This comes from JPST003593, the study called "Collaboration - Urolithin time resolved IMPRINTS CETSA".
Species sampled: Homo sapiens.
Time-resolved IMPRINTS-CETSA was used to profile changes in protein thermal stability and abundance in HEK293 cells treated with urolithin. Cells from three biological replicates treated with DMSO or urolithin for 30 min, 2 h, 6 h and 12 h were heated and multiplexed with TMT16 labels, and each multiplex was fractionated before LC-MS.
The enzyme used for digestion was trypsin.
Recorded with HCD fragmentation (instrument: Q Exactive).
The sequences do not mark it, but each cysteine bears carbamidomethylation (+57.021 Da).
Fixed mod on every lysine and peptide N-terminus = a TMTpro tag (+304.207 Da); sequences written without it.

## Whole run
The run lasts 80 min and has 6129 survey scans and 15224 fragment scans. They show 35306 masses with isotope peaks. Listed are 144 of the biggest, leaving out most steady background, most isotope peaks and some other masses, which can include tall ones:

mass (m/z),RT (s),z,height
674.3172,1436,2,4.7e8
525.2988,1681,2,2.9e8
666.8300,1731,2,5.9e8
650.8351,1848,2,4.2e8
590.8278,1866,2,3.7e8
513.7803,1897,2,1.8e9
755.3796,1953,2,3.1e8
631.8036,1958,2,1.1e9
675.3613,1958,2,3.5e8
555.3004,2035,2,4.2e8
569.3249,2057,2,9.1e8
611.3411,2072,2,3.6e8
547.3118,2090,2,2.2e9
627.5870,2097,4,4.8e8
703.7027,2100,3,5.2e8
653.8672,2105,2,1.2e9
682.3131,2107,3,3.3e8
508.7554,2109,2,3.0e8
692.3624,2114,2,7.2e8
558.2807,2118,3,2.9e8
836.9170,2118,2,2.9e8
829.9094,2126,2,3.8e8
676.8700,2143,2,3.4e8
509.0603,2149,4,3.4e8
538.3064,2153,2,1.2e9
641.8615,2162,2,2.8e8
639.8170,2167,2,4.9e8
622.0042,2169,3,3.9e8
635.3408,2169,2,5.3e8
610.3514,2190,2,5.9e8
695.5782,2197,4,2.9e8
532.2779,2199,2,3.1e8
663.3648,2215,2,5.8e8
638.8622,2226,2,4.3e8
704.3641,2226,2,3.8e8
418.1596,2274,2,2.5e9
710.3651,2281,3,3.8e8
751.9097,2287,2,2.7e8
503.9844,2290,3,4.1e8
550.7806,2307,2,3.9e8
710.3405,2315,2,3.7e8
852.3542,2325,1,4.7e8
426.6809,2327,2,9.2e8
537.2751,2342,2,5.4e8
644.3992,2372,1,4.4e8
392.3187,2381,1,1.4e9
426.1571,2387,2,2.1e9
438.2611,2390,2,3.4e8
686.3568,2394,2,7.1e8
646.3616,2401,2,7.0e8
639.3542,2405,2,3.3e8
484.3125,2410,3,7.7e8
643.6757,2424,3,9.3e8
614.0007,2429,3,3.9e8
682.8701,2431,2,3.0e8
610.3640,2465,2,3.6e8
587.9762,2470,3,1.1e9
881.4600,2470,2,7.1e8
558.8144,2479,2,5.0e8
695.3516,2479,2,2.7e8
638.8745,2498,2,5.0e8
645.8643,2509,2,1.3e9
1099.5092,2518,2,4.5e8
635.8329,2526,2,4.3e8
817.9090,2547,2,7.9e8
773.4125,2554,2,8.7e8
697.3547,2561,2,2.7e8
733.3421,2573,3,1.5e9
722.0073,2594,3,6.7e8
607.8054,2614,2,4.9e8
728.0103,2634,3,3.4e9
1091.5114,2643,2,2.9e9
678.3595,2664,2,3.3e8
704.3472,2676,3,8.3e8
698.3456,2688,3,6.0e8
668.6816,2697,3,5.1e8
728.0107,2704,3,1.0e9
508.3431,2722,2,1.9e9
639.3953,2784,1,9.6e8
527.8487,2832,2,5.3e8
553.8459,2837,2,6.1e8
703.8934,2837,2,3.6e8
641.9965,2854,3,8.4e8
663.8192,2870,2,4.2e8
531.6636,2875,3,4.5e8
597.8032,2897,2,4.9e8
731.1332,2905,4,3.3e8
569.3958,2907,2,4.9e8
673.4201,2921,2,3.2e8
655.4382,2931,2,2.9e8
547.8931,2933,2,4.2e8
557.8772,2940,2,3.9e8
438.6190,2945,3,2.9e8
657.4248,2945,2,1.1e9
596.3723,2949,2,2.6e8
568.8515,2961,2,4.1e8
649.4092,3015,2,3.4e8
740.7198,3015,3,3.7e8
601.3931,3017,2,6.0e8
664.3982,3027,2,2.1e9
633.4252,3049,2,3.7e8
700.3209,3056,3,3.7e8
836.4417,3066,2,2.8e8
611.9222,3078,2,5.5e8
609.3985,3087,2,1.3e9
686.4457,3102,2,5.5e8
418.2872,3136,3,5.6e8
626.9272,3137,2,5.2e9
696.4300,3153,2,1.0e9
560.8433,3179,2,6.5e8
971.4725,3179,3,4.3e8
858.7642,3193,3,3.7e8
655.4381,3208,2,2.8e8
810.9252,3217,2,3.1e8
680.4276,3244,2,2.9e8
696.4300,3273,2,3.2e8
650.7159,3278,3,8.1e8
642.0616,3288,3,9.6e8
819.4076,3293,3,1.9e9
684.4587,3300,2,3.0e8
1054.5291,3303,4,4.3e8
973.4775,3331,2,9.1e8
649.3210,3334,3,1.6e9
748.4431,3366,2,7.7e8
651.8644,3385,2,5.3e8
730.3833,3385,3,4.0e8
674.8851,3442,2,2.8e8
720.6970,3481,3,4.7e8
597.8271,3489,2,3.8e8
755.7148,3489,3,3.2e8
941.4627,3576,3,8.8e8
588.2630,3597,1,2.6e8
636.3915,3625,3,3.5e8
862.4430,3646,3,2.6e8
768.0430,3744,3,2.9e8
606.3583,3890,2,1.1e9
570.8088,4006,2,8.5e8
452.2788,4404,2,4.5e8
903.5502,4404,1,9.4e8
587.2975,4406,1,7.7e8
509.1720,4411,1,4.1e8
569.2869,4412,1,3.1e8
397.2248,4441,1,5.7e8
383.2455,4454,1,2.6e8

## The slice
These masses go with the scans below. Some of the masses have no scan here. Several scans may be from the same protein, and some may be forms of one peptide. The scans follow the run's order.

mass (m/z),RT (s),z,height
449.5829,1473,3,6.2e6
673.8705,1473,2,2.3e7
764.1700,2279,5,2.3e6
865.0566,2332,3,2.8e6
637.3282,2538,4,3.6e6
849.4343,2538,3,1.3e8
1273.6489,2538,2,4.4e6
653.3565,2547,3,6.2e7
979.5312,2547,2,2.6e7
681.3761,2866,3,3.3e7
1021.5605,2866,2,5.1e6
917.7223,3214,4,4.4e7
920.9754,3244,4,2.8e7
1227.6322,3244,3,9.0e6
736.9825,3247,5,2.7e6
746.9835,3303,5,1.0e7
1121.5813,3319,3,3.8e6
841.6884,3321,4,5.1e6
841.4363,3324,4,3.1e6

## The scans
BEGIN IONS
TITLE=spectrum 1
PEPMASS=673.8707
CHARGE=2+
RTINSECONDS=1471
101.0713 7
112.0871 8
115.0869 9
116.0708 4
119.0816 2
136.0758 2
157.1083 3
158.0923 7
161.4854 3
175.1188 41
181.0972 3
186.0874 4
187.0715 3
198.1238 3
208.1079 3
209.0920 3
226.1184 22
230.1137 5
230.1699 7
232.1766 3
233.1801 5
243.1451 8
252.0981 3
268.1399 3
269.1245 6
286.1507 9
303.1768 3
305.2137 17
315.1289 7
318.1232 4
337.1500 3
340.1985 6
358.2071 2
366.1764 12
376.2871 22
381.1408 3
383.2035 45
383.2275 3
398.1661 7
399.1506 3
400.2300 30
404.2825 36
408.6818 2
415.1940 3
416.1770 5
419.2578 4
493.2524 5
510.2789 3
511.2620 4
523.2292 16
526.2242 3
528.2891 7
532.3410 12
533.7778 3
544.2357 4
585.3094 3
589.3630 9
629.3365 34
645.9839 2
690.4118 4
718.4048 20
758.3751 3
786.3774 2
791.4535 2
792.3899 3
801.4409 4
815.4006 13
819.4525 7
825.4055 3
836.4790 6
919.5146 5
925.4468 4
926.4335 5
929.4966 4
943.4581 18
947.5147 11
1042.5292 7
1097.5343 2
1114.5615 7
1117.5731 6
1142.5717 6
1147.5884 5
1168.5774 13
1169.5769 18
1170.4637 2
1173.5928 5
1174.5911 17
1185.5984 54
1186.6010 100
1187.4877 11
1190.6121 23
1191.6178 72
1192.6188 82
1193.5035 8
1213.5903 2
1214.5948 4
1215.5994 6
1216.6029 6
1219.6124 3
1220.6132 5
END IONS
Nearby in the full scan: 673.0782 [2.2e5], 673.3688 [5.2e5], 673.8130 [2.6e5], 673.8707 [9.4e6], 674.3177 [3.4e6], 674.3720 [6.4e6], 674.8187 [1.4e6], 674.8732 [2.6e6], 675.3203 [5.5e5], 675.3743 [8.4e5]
Ion assignments:
* 101.0713 = imm(Q)
* 112.0871 = imm(R-NH3)
* 157.1083 = y1-H2O
* 158.0923 = y1-NH3
* 175.1188 = y1
* 286.1507 = y2-NH3
* 303.1768 = y2
* 305.2137 = whole tag
* 315.1289 = int(QGE)
* 376.2871 = a1
* 383.2035 = y3-NH3
* 400.2300 = y3
* 404.2825 = b1
* 416.1770 = int(QGET)
* 510.2789 = y4-H2O
* 511.2620 = y4-NH3
* 528.2891 = y4
* 532.3410 = b2
* 589.3630 = b3
* 629.3365 = y5
* 690.4118 = a4
* 718.4048 = b4
* 758.3751 = y6
* 791.4535 = a5
* 801.4409 = b5-H2O
* 815.4006 = y7
* 819.4525 = b5
* 919.5146 = a6
* 925.4468 = y8-H2O
* 926.4335 = y8-NH3
* 929.4966 = b6-H2O
* 943.4581 = y8
* 947.5147 = b6
Candidates: {"VQGETQPQR": "near certain, 99%"}
Protein: Mediator of DNA damage checkpoint protein 1 (MDC1, Q14676)

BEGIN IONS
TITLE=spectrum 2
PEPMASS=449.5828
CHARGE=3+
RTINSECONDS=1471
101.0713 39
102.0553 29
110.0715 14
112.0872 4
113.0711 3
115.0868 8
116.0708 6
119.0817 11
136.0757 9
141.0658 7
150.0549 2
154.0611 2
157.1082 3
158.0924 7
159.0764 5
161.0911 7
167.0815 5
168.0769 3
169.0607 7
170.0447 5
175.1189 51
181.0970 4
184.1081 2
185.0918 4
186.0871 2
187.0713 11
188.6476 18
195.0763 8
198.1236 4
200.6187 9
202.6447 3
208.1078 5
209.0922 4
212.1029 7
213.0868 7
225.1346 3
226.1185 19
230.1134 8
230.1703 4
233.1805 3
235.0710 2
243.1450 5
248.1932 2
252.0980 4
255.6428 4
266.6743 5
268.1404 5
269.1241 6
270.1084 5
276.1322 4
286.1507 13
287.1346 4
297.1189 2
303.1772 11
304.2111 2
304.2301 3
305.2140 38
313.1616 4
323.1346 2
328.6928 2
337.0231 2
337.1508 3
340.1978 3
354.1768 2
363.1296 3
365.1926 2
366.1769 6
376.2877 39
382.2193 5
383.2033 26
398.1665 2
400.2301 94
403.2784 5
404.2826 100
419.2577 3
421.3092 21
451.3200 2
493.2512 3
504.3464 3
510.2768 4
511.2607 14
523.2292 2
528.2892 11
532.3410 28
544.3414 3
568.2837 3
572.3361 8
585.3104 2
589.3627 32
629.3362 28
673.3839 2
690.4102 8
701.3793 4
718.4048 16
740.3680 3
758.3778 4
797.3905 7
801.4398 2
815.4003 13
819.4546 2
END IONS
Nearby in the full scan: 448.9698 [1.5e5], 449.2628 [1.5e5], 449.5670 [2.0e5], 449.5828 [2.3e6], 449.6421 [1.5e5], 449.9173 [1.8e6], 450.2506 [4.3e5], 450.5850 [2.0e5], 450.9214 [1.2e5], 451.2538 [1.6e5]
The same neutral mass as scan 1, at another charge and at about the same time. The peaks in common include that scan's b5, y1, y2, y3, y4, y5, y6 and y7.
Ion assignments:
* 101.0713 = imm(Q)
* 102.0553 = imm(E)
* 112.0872 = imm(R-NH3)
* 157.1082 = y1-H2O
* 158.0924 = y1-NH3
* 159.0764 = int(GE-CO)
* 169.0607 = int(GE-H2O)
* 175.1189 = y1
* 186.0871 = int(QG)
* 187.0713 = int(GE)
* 198.1236 = int(QP-CO)
* 200.6187 = y3^2+
* 212.1029 = int(TQ-H2O)
* 226.1185 = int(QP)
* 230.1134 = int(TQ)
* 286.1507 = y2-NH3
* 303.1772 = y2
* 305.2140 = whole tag
* 354.1768 = int(QPQ)
* 376.2877 = a1
* 382.2193 = y3-H2O
* 383.2033 = y3-NH3
* 400.2301 = y3
* 404.2826 = b1
* 504.3464 = a2
* 510.2768 = y4-H2O
* 511.2607 = y4-NH3
* 528.2892 = y4
* 532.3410 = b2
* 572.3361 = b3-NH3
* 589.3627 = b3
* 629.3362 = y5
* 690.4102 = a4
* 701.3793 = b4-NH3
* 718.4048 = b4
* 740.3680 = y6-H2O
* 758.3778 = y6
* 797.3905 = y7-H2O
* 801.4398 = b5-H2O
* 815.4003 = y7
* 819.4546 = b5
Candidates: {"VQGETQPQR": "near certain, 99%"}
Protein: Mediator of DNA damage checkpoint protein 1 (MDC1, Q14676)

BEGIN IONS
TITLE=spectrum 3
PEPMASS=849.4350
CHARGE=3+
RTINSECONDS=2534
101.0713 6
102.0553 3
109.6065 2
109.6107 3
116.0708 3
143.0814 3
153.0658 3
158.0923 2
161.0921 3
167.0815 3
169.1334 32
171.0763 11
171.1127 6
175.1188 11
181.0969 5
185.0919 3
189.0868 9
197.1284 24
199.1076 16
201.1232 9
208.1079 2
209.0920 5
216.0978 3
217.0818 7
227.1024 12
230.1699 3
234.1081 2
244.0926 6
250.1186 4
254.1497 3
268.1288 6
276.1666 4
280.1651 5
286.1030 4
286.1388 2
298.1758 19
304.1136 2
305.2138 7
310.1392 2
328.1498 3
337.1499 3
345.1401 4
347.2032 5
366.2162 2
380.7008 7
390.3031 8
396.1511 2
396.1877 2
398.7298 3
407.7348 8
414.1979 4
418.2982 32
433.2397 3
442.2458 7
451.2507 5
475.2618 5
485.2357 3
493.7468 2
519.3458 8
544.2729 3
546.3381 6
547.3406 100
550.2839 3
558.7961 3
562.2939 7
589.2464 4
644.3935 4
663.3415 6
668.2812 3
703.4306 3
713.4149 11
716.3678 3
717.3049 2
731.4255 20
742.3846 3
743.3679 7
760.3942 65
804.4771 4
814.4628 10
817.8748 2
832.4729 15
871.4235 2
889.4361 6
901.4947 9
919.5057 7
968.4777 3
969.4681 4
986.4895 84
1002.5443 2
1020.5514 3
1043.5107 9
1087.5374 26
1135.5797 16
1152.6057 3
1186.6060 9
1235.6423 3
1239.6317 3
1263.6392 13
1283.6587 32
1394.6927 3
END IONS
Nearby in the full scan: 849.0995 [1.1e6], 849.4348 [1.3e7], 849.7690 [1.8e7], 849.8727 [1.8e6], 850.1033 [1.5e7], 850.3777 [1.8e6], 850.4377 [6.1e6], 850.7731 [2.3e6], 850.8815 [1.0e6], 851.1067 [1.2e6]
Ion assignments:
* 101.0713 = imm(Q)
* 102.0553 = imm(E)
* 158.0923 = y1-NH3
* 161.0921 = int(ST-CO)
* 167.0815 = int(PS-H2O)
* 169.1334 = int(PV-CO)
* 171.0763 = int(ST-H2O)
* 171.1127 = int(TP-CO)
* 175.1188 = y1
* 181.0969 = int(TP-H2O)
* 185.0919 = int(PS)
* 189.0868 = int(ST)
* 197.1284 = int(PV)
* 199.1076 = int(TP)
* 201.1232 = int(VT)
* 209.0920 = int(EP-H2O)
* 216.0978 = int(SQ)
* 217.0818 = int(TD)
* 227.1024 = int(EP)
* 244.0926 = int(DQ)
* 268.1288 = int(PST-H2O)
* 276.1666 = y2
* 280.1651 = int(PVT-H2O)
* 286.1030 = int(STD-H2O)
* 286.1388 = int(PST)
* 298.1758 = int(PVT)
* 304.1136 = int(STD)
* 305.2138 = whole tag
* 310.1392 = int(TPE-H2O)
* 328.1498 = int(TPE)
* 345.1401 = int(TDQ)
* 347.2032 = y3
* 380.7008 = y7^2+
* 390.3031 = a1
* 414.1979 = int(PTSQ)
* 418.2982 = b1
* 475.2618 = y4
* 485.2357 = y9-NH3^2+
* 493.7468 = y9^2+
* 519.3458 = a2
* 544.2729 = y10^2+
* 547.3406 = b2
* 562.2939 = y5
* 589.2464 = int(PSTSTD)
* 644.3935 = b3
* 663.3415 = y6
* 703.4306 = a4
* 713.4149 = b4-H2O
* 731.4255 = b4
* 742.3846 = y7-H2O
* 743.3679 = y7-NH3
* 760.3942 = y7
* 804.4771 = a5
* 814.4628 = b5-H2O
* 832.4729 = b5
* 871.4235 = y8-H2O
* 889.4361 = y8
* 901.4947 = b6-H2O
* 919.5057 = b6
* 968.4777 = y9-H2O
* 969.4681 = y9-NH3
* 986.4895 = y9
* 1002.5443 = b7-H2O
* 1020.5514 = b7
* 1087.5374 = y10
* 1135.5797 = b8
* 1186.6060 = y11
* 1235.6423 = a9
* 1263.6392 = b9
* 1283.6587 = y12
* 1394.6927 = y13-NH3
Candidates: {"LEPSTSTDQPVTPEPTSQATR": "near certain, 99%"}
Protein: Mediator of DNA damage checkpoint protein 1 (MDC1, Q14676)

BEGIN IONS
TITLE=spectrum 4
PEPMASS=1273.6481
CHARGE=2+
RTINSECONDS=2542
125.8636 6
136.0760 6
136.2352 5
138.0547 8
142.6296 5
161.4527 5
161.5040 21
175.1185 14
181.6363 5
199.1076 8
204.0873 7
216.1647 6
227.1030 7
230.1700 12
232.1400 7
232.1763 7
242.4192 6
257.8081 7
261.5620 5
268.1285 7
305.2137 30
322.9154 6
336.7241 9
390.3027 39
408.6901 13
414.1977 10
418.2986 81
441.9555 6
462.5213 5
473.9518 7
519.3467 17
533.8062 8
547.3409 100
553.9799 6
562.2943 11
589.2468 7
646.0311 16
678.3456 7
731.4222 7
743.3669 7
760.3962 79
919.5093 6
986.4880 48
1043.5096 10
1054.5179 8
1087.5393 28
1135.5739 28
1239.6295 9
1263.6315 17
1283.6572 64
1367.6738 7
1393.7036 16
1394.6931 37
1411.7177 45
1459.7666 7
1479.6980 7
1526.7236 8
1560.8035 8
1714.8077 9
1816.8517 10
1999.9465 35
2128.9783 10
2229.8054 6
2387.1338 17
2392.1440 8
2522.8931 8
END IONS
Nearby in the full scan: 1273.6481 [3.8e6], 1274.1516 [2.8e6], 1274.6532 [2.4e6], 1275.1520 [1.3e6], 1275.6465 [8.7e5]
Same neutral mass as scan 3, at another charge and at about the same time. Shared peaks include that scan's b8, b9, y1, y5, y7, y9, y10 and y12.
Ion assignments:
* 175.1185 = y1
* 199.1076 = int(TP)
* 227.1030 = int(EP)
* 305.2137 = whole tag
* 390.3027 = a1
* 414.1977 = int(PTSQ)
* 418.2986 = b1
* 519.3467 = a2
* 547.3409 = b2
* 562.2943 = y5
* 589.2468 = int(PSTSTD)
* 731.4222 = b4
* 743.3669 = y7-NH3
* 760.3962 = y7
* 919.5093 = b6
* 986.4880 = y9
* 1087.5393 = y10
* 1135.5739 = b8
* 1263.6315 = b9
* 1283.6572 = y12
* 1393.7036 = y13-H2O
* 1394.6931 = y13-NH3
* 1411.7177 = y13
* 1459.7666 = b11
* 1526.7236 = y14
* 1560.8035 = b12
* 1714.8077 = y16
* 1999.9465 = y19
* 2128.9783 = y20
Candidates: {"LEPSTSTDQPVTPEPTSQATR": "near certain, 99%"}
Protein: Mediator of DNA damage checkpoint protein 1 (MDC1, Q14676)

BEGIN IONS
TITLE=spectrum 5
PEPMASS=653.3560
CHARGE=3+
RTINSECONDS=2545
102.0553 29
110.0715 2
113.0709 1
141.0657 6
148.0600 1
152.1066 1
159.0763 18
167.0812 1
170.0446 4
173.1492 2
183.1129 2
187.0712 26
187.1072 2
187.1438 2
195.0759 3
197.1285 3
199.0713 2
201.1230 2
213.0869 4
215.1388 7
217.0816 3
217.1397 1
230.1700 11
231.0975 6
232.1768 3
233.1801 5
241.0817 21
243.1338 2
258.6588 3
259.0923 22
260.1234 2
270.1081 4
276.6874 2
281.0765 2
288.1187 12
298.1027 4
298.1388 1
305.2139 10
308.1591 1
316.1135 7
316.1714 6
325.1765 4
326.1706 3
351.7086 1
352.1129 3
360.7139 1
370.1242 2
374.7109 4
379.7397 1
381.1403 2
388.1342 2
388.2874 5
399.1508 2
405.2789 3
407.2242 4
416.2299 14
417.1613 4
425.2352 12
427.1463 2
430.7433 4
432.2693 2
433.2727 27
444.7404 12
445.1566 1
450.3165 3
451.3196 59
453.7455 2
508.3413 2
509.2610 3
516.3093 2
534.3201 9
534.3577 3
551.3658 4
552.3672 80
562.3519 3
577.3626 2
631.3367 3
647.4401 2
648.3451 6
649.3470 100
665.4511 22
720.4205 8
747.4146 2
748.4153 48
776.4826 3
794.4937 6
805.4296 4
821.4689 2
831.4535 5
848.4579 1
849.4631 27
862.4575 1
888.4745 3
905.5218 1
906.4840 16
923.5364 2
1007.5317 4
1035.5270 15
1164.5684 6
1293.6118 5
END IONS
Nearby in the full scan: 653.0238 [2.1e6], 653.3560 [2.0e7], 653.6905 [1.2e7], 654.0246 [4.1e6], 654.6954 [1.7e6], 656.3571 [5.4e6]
Ion assignments:
* 102.0553 = imm(E)
* 141.0657 = int(TG-H2O)
* 159.0763 = int(TG)
* 183.1129 = int(VT-H2O)
* 187.0712 = int(GE)
* 187.1438 = int(LT-CO)
* 197.1285 = int(LT-H2O)
* 199.0713 = int(TD-H2O)
* 201.1230 = int(VT)
* 215.1388 = int(LT)
* 217.0816 = int(TD)
* 231.0975 = int(EE-CO)
* 241.0817 = int(EE-H2O)
* 243.1338 = int(EL)
* 259.0923 = int(EE)
* 270.1081 = int(TGE-H2O)
* 276.6874 = y2^2+
* 288.1187 = int(TGE)
* 298.1027 = int(GEE-H2O)
* 305.2139 = whole tag
* 316.1135 = int(GEE)
* 370.1242 = int(EEE-H2O)
* 388.1342 = int(EEE)
* 405.2789 = a1
* 417.1613 = int(TGEE)
* 433.2727 = b1
* 445.1566 = int(GEEE)
* 451.3196 = y1
* 516.3093 = b2-H2O
* 534.3201 = b2
* 534.3577 = y2-H2O
* 552.3672 = y2
* 631.3367 = b3-H2O
* 647.4401 = y3-H2O
* 649.3470 = b3
* 665.4511 = y3
* 720.4205 = a4
* 748.4153 = b4
* 776.4826 = y4-H2O
* 794.4937 = y4
* 821.4689 = a5
* 831.4535 = b5-H2O
* 849.4631 = b5
* 888.4745 = b6-H2O
* 905.5218 = y5-H2O
* 906.4840 = b6
* 923.5364 = y5
* 1007.5317 = a7
* 1035.5270 = b7
* 1164.5684 = b8
* 1293.6118 = b9
Candidates: {"QTDVTGEEELTK": "near certain, 99%"}
Protein: Mediator of DNA damage checkpoint protein 1 (MDC1, Q14676)

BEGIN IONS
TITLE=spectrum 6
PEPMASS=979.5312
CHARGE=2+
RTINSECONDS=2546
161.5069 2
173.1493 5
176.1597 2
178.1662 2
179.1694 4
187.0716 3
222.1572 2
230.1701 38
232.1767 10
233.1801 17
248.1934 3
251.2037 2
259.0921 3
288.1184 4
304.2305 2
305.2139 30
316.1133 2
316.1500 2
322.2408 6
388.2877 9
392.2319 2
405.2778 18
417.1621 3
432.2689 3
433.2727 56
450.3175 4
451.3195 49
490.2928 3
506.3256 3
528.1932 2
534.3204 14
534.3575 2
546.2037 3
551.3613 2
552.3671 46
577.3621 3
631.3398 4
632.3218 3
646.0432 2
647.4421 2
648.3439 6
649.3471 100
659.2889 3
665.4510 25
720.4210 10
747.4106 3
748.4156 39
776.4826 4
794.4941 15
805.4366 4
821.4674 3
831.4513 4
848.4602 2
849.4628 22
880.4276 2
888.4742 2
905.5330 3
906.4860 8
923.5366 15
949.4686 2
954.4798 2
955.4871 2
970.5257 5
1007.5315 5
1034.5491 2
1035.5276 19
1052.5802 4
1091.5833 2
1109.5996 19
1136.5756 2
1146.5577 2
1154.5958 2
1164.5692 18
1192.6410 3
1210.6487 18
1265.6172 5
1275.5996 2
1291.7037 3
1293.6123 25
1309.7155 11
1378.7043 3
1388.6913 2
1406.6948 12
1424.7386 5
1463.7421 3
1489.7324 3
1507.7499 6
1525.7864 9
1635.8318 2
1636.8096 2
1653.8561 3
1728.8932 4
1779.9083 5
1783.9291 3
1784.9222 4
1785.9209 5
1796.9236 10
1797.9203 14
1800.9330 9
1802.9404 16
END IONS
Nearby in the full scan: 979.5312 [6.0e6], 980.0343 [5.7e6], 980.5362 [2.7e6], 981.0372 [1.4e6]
The same neutral mass as scan 5, in a different charge state and at about the same time. The peaks in common include that scan's b7, b8, b9, y1, y2, y3, y4 and y5.
Ion assignments:
* 187.0716 = int(GE)
* 259.0921 = int(EE)
* 288.1184 = int(TGE)
* 305.2139 = whole tag
* 316.1133 = int(GEE)
* 316.1500 = int(TDV)
* 405.2778 = a1
* 417.1621 = int(TGEE)
* 433.2727 = b1
* 451.3195 = y1
* 506.3256 = a2
* 534.3204 = b2
* 534.3575 = y2-H2O
* 552.3671 = y2
* 631.3398 = b3-H2O
* 632.3218 = b3-NH3
* 647.4421 = y3-H2O
* 649.3471 = b3
* 665.4510 = y3
* 720.4210 = a4
* 748.4156 = b4
* 776.4826 = y4-H2O
* 794.4941 = y4
* 821.4674 = a5
* 831.4513 = b5-H2O
* 849.4628 = b5
* 888.4742 = b6-H2O
* 905.5330 = y5-H2O
* 906.4860 = b6
* 923.5366 = y5
* 970.5257 = precursor-H2O^2+
* 1007.5315 = a7
* 1035.5276 = b7
* 1052.5802 = y6
* 1091.5833 = y7-H2O
* 1109.5996 = y7
* 1136.5756 = a8
* 1146.5577 = b8-H2O
* 1164.5692 = b8
* 1192.6410 = y8-H2O
* 1210.6487 = y8
* 1265.6172 = a9
* 1275.5996 = b9-H2O
* 1291.7037 = y9-H2O
* 1293.6123 = b9
* 1309.7155 = y9
* 1378.7043 = a10
* 1388.6913 = b10-H2O
* 1406.6948 = b10
* 1424.7386 = y10
* 1489.7324 = b11-H2O
* 1507.7499 = b11
* 1525.7864 = y11
Candidates: {"QTDVTGEEELTK": "near certain, 99%"}
Protein: Mediator of DNA damage checkpoint protein 1 (MDC1, Q14676)

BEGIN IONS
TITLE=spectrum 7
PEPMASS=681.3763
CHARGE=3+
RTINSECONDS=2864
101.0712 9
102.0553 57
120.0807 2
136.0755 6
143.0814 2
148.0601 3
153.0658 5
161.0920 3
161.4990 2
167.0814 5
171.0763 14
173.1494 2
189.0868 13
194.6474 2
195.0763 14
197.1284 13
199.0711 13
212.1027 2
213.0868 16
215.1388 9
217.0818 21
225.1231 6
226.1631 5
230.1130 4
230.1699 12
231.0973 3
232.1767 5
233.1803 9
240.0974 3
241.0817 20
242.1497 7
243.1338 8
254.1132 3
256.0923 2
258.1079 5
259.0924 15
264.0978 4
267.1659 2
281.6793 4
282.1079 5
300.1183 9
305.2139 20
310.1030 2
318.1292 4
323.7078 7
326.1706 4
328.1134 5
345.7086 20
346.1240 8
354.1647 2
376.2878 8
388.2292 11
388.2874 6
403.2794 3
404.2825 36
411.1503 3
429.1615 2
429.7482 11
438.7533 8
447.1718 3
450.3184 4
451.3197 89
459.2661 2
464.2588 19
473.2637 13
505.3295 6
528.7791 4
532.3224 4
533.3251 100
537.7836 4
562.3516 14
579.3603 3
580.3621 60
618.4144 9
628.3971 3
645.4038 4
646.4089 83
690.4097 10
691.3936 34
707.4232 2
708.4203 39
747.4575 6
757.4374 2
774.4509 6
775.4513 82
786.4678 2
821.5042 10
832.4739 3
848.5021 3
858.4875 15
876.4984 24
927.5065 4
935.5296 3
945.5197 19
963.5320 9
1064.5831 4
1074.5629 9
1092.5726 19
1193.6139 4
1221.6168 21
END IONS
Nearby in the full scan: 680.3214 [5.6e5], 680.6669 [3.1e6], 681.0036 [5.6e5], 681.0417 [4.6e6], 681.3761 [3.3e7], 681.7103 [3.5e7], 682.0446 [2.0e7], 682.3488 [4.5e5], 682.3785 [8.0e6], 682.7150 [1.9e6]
Ion assignments:
* 101.0712 = imm(Q)
* 102.0553 = imm(E)
* 161.0920 = int(TS-CO)
* 171.0763 = int(TS-H2O)
* 189.0868 = int(TS)
* 199.0711 = int(SE-H2O)
* 213.0868 = int(ET-H2O)
* 215.1388 = int(EI-CO)
* 217.0818 = int(SE)
* 225.1231 = int(EI-H2O)
* 226.1631 = y1^2+
* 230.1130 = int(QE-CO)
* 231.0973 = int(ET)
* 240.0974 = int(QE-H2O)
* 241.0817 = int(EE-H2O)
* 242.1497 = int(IQ)
* 243.1338 = int(EI)
* 258.1079 = int(QE)
* 259.0924 = int(EE)
* 281.6793 = y2-H2O^2+
* 300.1183 = int(ETS-H2O)
* 305.2139 = whole tag
* 318.1292 = int(ETS)
* 328.1134 = int(SEE-H2O)
* 345.7086 = y3-H2O^2+
* 346.1240 = int(SEE)
* 376.2878 = a1
* 404.2825 = b1
* 447.1718 = int(ETSE)
* 451.3197 = y1
* 505.3295 = a2
* 533.3251 = b2
* 562.3516 = y2-H2O
* 580.3621 = y2
* 618.4144 = a3
* 628.3971 = b3-H2O
* 646.4089 = b3
* 690.4097 = y3-H2O
* 691.3936 = y3-NH3
* 708.4203 = y3
* 747.4575 = a4
* 757.4374 = b4-H2O
* 775.4513 = b4
* 821.5042 = y4
* 848.5021 = a5
* 858.4875 = b5-H2O
* 876.4984 = b5
* 935.5296 = a6
* 945.5197 = b6-H2O
* 963.5320 = b6
* 1064.5831 = a7
* 1074.5629 = b7-H2O
* 1092.5726 = b7
* 1193.6139 = a8
* 1221.6168 = b8
Candidates: {"VEIETSEEIQEK": "near certain, 99%"}
Protein: Mediator of DNA damage checkpoint protein 1 (MDC1, Q14676)

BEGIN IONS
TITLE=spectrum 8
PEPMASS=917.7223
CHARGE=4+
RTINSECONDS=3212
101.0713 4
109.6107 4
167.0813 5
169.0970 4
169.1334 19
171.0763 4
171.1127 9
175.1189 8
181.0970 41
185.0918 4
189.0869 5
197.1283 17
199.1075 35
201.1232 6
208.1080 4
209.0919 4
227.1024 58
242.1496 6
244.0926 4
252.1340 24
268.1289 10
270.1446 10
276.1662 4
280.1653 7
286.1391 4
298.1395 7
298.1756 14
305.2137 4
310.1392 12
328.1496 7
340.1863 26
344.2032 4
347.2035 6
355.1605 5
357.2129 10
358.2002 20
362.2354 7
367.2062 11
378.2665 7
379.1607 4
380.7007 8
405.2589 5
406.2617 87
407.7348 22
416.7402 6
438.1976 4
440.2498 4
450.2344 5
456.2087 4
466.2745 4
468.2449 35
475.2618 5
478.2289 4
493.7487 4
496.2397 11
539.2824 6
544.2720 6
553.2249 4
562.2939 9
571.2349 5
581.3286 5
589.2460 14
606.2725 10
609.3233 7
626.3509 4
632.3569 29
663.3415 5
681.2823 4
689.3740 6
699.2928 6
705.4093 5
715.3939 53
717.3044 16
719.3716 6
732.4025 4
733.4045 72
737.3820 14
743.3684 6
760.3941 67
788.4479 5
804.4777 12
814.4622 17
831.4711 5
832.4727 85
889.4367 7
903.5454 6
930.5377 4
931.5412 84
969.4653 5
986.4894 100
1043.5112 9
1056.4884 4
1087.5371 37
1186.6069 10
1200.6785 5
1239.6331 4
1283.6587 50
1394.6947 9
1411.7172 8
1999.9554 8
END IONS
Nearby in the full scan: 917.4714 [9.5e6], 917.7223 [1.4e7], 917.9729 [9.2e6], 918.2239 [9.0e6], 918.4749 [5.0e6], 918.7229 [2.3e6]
Ion assignments:
* 101.0713 = imm(Q)
* 167.0813 = int(PS-H2O)
* 169.0970 = int(AP)
* 169.1334 = int(VP-CO)
* 171.0763 = int(ST-H2O)
* 171.1127 = int(PT-CO)
* 175.1189 = y1
* 181.0970 = int(PT-H2O)
* 185.0918 = int(PS)
* 189.0869 = int(ST)
* 197.1283 = int(VP)
* 199.1075 = int(PT)
* 201.1232 = int(TV)
* 209.0919 = int(PE-H2O)
* 227.1024 = int(PE)
* 242.1496 = int(LQ)
* 244.0926 = int(DQ)
* 252.1340 = int(PTA-H2O)
* 268.1289 = int(PST-H2O)
* 270.1446 = int(PTA)
* 276.1662 = y2
* 280.1653 = int(VPT-H2O)
* 286.1391 = int(PST)
* 298.1395 = int(APE)
* 298.1756 = int(VPT)
* 305.2137 = whole tag
* 310.1392 = int(PET-H2O)
* 328.1496 = int(PET)
* 340.1863 = int(PEL)
* 347.2035 = y3
* 378.2665 = a1
* 380.7007 = y7^2+
* 406.2617 = b1
* 468.2449 = int(PELQ)
* 475.2618 = y4
* 493.7487 = y9^2+
* 496.2397 = int(PTAPE)
* 544.2720 = y10^2+
* 562.2939 = y5
* 589.2460 = int(PSTSTD)
* 609.3233 = int(PTAPEL)
* 632.3569 = b3
* 663.3415 = y6
* 705.4093 = a4
* 715.3939 = b4-H2O
* 733.4045 = b4
* 743.3684 = y7-NH3
* 760.3941 = y7
* 804.4777 = a5
* 814.4622 = b5-H2O
* 832.4727 = b5
* 889.4367 = y8
* 903.5454 = a6
* 931.5412 = b6
* 969.4653 = y9-NH3
* 986.4894 = y9
* 1087.5371 = y10
* 1186.6069 = y11
* 1200.6785 = b9
* 1283.6587 = y12
* 1394.6947 = y13-NH3
* 1411.7172 = y13
* 1999.9554 = y19
Candidates: {"TPETVVPTAPELQPSTSTDQPVTPEPTSQATR as its M+1 isotope": "near certain, 99%"}
Protein: Mediator of DNA damage checkpoint protein 1 (MDC1, Q14676)

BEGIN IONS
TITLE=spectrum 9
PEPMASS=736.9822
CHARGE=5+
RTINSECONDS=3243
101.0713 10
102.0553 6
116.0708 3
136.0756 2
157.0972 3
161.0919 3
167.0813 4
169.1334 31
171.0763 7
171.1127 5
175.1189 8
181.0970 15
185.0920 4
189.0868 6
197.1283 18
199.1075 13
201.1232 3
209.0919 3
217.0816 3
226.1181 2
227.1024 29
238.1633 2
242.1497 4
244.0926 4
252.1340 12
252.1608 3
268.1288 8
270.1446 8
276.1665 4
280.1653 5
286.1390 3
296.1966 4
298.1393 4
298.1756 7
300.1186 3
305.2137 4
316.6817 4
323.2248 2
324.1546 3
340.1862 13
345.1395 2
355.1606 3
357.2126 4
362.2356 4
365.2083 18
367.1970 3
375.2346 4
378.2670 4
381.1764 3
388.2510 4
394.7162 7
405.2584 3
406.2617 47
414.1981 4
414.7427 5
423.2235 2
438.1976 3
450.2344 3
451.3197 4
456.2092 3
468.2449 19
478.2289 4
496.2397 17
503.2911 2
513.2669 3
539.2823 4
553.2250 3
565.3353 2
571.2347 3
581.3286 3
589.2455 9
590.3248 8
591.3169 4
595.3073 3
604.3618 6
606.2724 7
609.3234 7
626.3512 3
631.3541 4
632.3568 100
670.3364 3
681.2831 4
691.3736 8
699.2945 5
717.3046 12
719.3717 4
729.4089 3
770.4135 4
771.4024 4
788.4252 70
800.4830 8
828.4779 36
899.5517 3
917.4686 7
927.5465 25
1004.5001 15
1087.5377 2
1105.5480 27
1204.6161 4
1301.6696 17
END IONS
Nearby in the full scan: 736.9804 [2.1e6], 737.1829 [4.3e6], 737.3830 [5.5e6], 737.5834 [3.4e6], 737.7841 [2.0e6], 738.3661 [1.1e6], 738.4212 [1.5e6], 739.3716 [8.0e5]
Ion assignments:
* 101.0713 = imm(Q)
* 102.0553 = imm(E)
* 157.0972 = int(PS-CO)
* 161.0919 = int(ST-CO)
* 167.0813 = int(PS-H2O)
* 169.1334 = int(PV-CO)
* 171.0763 = int(ST-H2O)
* 171.1127 = int(PT-CO)
* 175.1189 = y1
* 181.0970 = int(PT-H2O)
* 185.0920 = int(PS)
* 189.0868 = int(ST)
* 197.1283 = int(PV)
* 199.1075 = int(PT)
* 201.1232 = int(VT)
* 209.0919 = int(PE-H2O)
* 217.0816 = int(TD)
* 226.1181 = int(QP)
* 227.1024 = int(PE)
* 242.1497 = int(LQ)
* 244.0926 = int(DQ)
* 252.1340 = int(PTA-H2O)
* 268.1288 = int(PST-H2O)
* 270.1446 = int(PTA)
* 276.1665 = y2
* 280.1653 = int(VPT-H2O)
* 286.1390 = int(PST)
* 296.1966 = int(PVV)
* 298.1393 = int(APE)
* 298.1756 = int(VPT)
* 305.2137 = whole tag
* 324.1546 = int(PEP)
* 340.1862 = int(PEL)
* 345.1395 = int(TDQ)
* 367.1970 = int(PTAP)
* 375.2346 = y3
* 378.2670 = a1
* 394.7162 = y7^2+
* 406.2617 = b1
* 414.1981 = int(QPST)
* 423.2235 = int(PEPV)
* 450.2344 = y8-H2O^2+
* 468.2449 = int(PELQ)
* 496.2397 = int(PTAPE)
* 503.2911 = y4
* 513.2669 = int(PTSQV)
* 565.3353 = int(PVVPTA)
* 589.2455 = int(PSTSTD)
* 590.3248 = y5
* 604.3618 = a3
* 609.3234 = int(PTAPEL)
* 632.3568 = b3
* 691.3736 = y6
* 729.4089 = b4
* 770.4135 = y7-H2O
* 771.4024 = y7-NH3
* 788.4252 = y7
* 800.4830 = a5
* 828.4779 = b5
* 899.5517 = a6
* 917.4686 = y8
* 927.5465 = b6
* 1004.5001 = y9
* 1087.5377 = y10-H2O
* 1105.5480 = y10
* 1204.6161 = y11
* 1301.6696 = y12
Candidates: {"TPEPVVPTAPELQPSTSTDQPVTSEPTSQVTR": "near certain, 99%"}
Protein: Mediator of DNA damage checkpoint protein 1 (MDC1, Q14676)

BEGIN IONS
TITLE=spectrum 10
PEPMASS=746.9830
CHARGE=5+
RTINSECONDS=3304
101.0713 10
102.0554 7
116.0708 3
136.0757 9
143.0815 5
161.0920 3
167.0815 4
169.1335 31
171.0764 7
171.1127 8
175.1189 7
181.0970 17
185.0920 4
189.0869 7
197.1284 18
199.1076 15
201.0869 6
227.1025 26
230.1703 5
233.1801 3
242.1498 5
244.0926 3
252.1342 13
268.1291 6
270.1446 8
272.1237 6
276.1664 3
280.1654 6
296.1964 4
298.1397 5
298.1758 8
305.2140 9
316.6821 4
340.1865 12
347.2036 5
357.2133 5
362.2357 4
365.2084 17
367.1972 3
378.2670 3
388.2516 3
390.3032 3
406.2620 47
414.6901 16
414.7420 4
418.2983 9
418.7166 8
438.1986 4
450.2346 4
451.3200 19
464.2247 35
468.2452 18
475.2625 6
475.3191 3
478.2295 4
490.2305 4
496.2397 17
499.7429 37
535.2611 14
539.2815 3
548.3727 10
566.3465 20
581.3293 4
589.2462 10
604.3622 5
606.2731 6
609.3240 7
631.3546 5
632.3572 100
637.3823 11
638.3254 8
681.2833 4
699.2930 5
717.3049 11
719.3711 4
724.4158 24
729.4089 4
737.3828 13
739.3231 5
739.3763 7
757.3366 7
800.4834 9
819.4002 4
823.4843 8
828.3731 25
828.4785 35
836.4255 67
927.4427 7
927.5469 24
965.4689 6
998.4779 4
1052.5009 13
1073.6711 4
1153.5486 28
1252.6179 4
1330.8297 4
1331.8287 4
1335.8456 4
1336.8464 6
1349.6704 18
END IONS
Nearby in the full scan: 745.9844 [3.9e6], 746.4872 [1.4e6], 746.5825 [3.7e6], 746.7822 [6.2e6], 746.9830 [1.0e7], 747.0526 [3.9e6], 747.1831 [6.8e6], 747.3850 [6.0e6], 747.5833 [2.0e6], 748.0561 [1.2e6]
Ion assignments:
* 101.0713 = imm(Q)
* 102.0554 = imm(E)
* 136.0757 = imm(Y)
* 175.1189 = y1
* 252.1342 = int(PTA-H2O)
* 270.1446 = int(PTA)
* 276.1664 = y2
* 280.1654 = int(VPT-H2O)
* 296.1964 = int(PVV)
* 298.1397 = int(APE)
* 298.1758 = int(VPT)
* 305.2140 = whole tag
* 340.1865 = int(PEL)
* 347.2036 = y3
* 367.1972 = int(PTAP)
* 378.2670 = a1
* 406.2620 = b1
* 418.7166 = y7^2+
* 468.2452 = int(PELQ)
* 475.2625 = y4
* 475.3191 = a2
* 490.2305 = int(PTYQ)
* 496.2397 = int(PTAPE)
* 589.2462 = int(PSTSTD)
* 604.3622 = a3
* 609.3240 = int(PTAPEL)
* 632.3572 = b3
* 638.3254 = y5
* 729.4089 = b4
* 739.3763 = y6
* 800.4834 = a5
* 819.4002 = y7-NH3
* 828.4785 = b5
* 836.4255 = y7
* 927.5469 = b6
* 965.4689 = y8
* 1052.5009 = y9
* 1153.5486 = y10
* 1252.6179 = y11
* 1349.6704 = y12
Candidates: {"TPEPVVPTAPELQPSTSTDQPVTSEPTYQATR as its M+2 isotope": "near certain, 98%"}
Protein: Mediator of DNA damage checkpoint protein 1 (MDC1, Q14676)

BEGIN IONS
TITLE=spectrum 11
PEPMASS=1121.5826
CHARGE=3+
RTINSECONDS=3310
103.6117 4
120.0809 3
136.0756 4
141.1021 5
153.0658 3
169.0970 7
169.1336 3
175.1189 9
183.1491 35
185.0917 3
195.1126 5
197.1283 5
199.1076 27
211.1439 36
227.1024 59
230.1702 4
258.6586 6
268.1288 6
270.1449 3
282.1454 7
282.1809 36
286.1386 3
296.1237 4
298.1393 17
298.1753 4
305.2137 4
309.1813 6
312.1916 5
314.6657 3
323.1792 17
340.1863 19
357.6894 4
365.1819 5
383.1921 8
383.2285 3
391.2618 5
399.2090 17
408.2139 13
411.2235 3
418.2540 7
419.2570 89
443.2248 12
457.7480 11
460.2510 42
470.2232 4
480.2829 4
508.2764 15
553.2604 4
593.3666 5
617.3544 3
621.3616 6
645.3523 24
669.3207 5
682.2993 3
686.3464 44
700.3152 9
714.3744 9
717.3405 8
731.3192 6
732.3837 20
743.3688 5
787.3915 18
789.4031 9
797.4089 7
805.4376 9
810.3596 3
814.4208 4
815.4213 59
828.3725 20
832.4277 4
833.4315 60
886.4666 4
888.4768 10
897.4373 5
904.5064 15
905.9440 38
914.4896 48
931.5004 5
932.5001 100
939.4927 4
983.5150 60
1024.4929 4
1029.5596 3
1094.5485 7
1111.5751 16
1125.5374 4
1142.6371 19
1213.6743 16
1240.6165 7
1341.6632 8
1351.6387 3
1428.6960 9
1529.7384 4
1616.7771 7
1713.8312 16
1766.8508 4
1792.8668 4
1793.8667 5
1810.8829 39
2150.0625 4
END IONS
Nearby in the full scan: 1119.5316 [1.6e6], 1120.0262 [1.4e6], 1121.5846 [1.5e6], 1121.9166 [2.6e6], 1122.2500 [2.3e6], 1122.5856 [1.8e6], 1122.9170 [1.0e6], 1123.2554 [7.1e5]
Ion assignments:
* 141.1021 = int(AP-CO)
* 169.0970 = int(AP)
* 169.1336 = int(VP-CO)
* 175.1189 = y1
* 183.1491 = int(PI-CO)
* 185.0917 = int(PS)
* 195.1126 = int(PP)
* 197.1283 = int(VP)
* 199.1076 = int(TP)
* 211.1439 = int(PI)
* 227.1024 = int(PE)
* 268.1288 = int(PST-H2O)
* 282.1454 = int(PPS)
* 282.1809 = int(PIA)
* 286.1386 = int(PST)
* 298.1393 = int(APE)
* 298.1753 = int(TVP)
* 305.2137 = whole tag
* 340.1863 = int(PEL)
* 383.1921 = int(PPST)
* 391.2618 = a1
* 411.2235 = int(IAPE)
* 419.2570 = b1
* 443.2248 = y4-NH3
* 460.2510 = y4
* 470.2232 = int(PPSTS)
* 508.2764 = int(PIAPE)
* 617.3544 = a3
* 621.3616 = int(PIAPEL)
* 645.3523 = b3
* 669.3207 = y6-NH3
* 686.3464 = y6
* 714.3744 = b4-H2O
* 732.3837 = b4
* 787.3915 = y7
* 805.4376 = a5
* 815.4213 = b5-H2O
* 833.4315 = b5
* 886.4666 = y8
* 897.4373 = y17-NH3^2+
* 904.5064 = a6
* 905.9440 = y17^2+
* 914.4896 = b6-H2O
* 932.5001 = b6
* 983.5150 = y9
* 1029.5596 = b7
* 1094.5485 = y10-NH3
* 1111.5751 = y10
* 1142.6371 = b8
* 1213.6743 = b9
* 1240.6165 = y11
* 1341.6632 = y12
* 1428.6960 = y13
* 1529.7384 = y14
* 1616.7771 = y15
* 1713.8312 = y16
* 1792.8668 = y17-H2O
* 1793.8667 = y17-NH3
* 1810.8829 = y17
* 2150.0625 = y20
Candidates: {"NPESTVPIAPELPPSTSTEQPVTPEPTSR": "near certain, 99%"}
Protein: Mediator of DNA damage checkpoint protein 1 (MDC1, Q14676)

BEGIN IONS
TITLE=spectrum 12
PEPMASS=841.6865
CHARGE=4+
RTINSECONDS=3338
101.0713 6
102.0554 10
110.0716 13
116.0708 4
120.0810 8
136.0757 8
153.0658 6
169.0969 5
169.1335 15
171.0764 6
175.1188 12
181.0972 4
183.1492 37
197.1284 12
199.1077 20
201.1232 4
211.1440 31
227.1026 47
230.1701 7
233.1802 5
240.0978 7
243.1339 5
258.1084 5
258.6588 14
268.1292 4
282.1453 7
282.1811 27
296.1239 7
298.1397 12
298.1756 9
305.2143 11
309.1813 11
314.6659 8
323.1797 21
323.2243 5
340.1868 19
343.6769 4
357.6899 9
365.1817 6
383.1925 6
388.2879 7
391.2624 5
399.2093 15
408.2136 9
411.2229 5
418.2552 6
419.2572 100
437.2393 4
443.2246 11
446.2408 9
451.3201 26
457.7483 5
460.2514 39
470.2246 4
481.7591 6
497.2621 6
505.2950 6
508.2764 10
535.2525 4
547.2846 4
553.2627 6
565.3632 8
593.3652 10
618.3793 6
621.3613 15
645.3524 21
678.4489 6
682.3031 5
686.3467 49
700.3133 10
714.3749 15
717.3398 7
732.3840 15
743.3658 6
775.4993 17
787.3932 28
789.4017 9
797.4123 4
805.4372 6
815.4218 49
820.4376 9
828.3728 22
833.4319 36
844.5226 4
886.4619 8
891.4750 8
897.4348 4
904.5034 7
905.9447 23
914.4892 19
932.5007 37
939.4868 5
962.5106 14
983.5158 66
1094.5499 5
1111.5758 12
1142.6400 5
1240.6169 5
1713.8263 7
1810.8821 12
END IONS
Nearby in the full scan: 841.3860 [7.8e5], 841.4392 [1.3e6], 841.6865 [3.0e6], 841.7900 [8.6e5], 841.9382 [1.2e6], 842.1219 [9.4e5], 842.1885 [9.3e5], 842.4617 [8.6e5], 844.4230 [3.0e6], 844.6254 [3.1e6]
Ion assignments:
* 101.0713 = imm(Q)
* 102.0554 = imm(E)
* 169.0969 = int(AP)
* 169.1335 = int(VP-CO)
* 175.1188 = y1
* 181.0972 = int(TP-H2O)
* 183.1492 = int(PI-CO)
* 197.1284 = int(VP)
* 199.1077 = int(TP)
* 201.1232 = int(TV)
* 211.1440 = int(PI)
* 227.1026 = int(PE)
* 240.0978 = int(EQ-H2O)
* 243.1339 = int(EL)
* 258.1084 = int(EQ)
* 282.1453 = int(PPS)
* 282.1811 = int(PIA)
* 298.1397 = int(APE)
* 298.1756 = int(TVP)
* 305.2143 = whole tag
* 340.1868 = int(PEL)
* 343.6769 = y6^2+
* 383.1925 = int(PPST)
* 391.2624 = a1
* 411.2229 = int(IAPE)
* 419.2572 = b1
* 437.2393 = int(PELP)
* 443.2246 = y4-NH3
* 460.2514 = y4
* 470.2246 = int(PPSTS)
* 508.2764 = int(PIAPE)
* 547.2846 = y10-H2O^2+
* 621.3613 = int(PIAPEL)
* 645.3524 = b3
* 686.3467 = y6
* 714.3749 = b4-H2O
* 732.3840 = b4
* 787.3932 = y7
* 805.4372 = a5
* 815.4218 = b5-H2O
* 833.4319 = b5
* 886.4619 = y8
* 897.4348 = y17-NH3^2+
* 904.5034 = a6
* 905.9447 = y17^2+
* 914.4892 = b6-H2O
* 932.5007 = b6
* 983.5158 = y9
* 1094.5499 = y10-NH3
* 1111.5758 = y10
* 1142.6400 = b8
* 1240.6169 = y11
* 1713.8263 = y16
* 1810.8821 = y17
Candidates: {"NPESTVPIAPELPPSTSTEQPVTPEPTSR as its M+1 isotope": "near certain, 99%"}
Protein: Mediator of DNA damage checkpoint protein 1 (MDC1, Q14676)

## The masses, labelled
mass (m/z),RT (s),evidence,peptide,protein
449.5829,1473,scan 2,VQGETQPQR,MDC1
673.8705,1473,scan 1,VQGETQPQR,MDC1
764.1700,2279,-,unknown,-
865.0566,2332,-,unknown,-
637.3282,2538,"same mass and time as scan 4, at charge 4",LEPSTSTDQPVTPEPTSQATR,MDC1
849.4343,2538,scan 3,LEPSTSTDQPVTPEPTSQATR,MDC1
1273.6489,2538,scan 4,LEPSTSTDQPVTPEPTSQATR,MDC1
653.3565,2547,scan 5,QTDVTGEEELTK,MDC1
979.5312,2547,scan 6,QTDVTGEEELTK,MDC1
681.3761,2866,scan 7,VEIETSEEIQEK,MDC1
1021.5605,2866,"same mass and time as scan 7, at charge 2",VEIETSEEIQEK,MDC1
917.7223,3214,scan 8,TPETVVPTAPELQPSTSTDQPVTPEPTSQATR as its M+1 isotope,MDC1
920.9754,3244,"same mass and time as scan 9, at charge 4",TPEPVVPTAPELQPSTSTDQPVTSEPTSQVTR,MDC1
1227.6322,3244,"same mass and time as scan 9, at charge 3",TPEPVVPTAPELQPSTSTDQPVTSEPTSQVTR,MDC1
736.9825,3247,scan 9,TPEPVVPTAPELQPSTSTDQPVTSEPTSQVTR,MDC1
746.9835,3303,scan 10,TPEPVVPTAPELQPSTSTDQPVTSEPTYQATR as its M+2 isotope,MDC1
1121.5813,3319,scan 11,NPESTVPIAPELPPSTSTEQPVTPEPTSR,MDC1
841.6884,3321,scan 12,NPESTVPIAPELPPSTSTEQPVTPEPTSR as its M+1 isotope,MDC1
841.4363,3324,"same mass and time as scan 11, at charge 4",NPESTVPIAPELPPSTSTEQPVTPEPTSR,MDC1

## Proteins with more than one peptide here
- Scans 1, 2, 3, 4, 5, 6, 7, 8, 9, 10, 11 and 12: 8 peptides of Mediator of DNA damage checkpoint protein 1 (MDC1, Q14676). These scans cover residues 153-161, 843-854, 892-903, 1157-1188, 1239-1270, 1362-1390, 1414-1434 and 1444-1475 of its 2089 residues.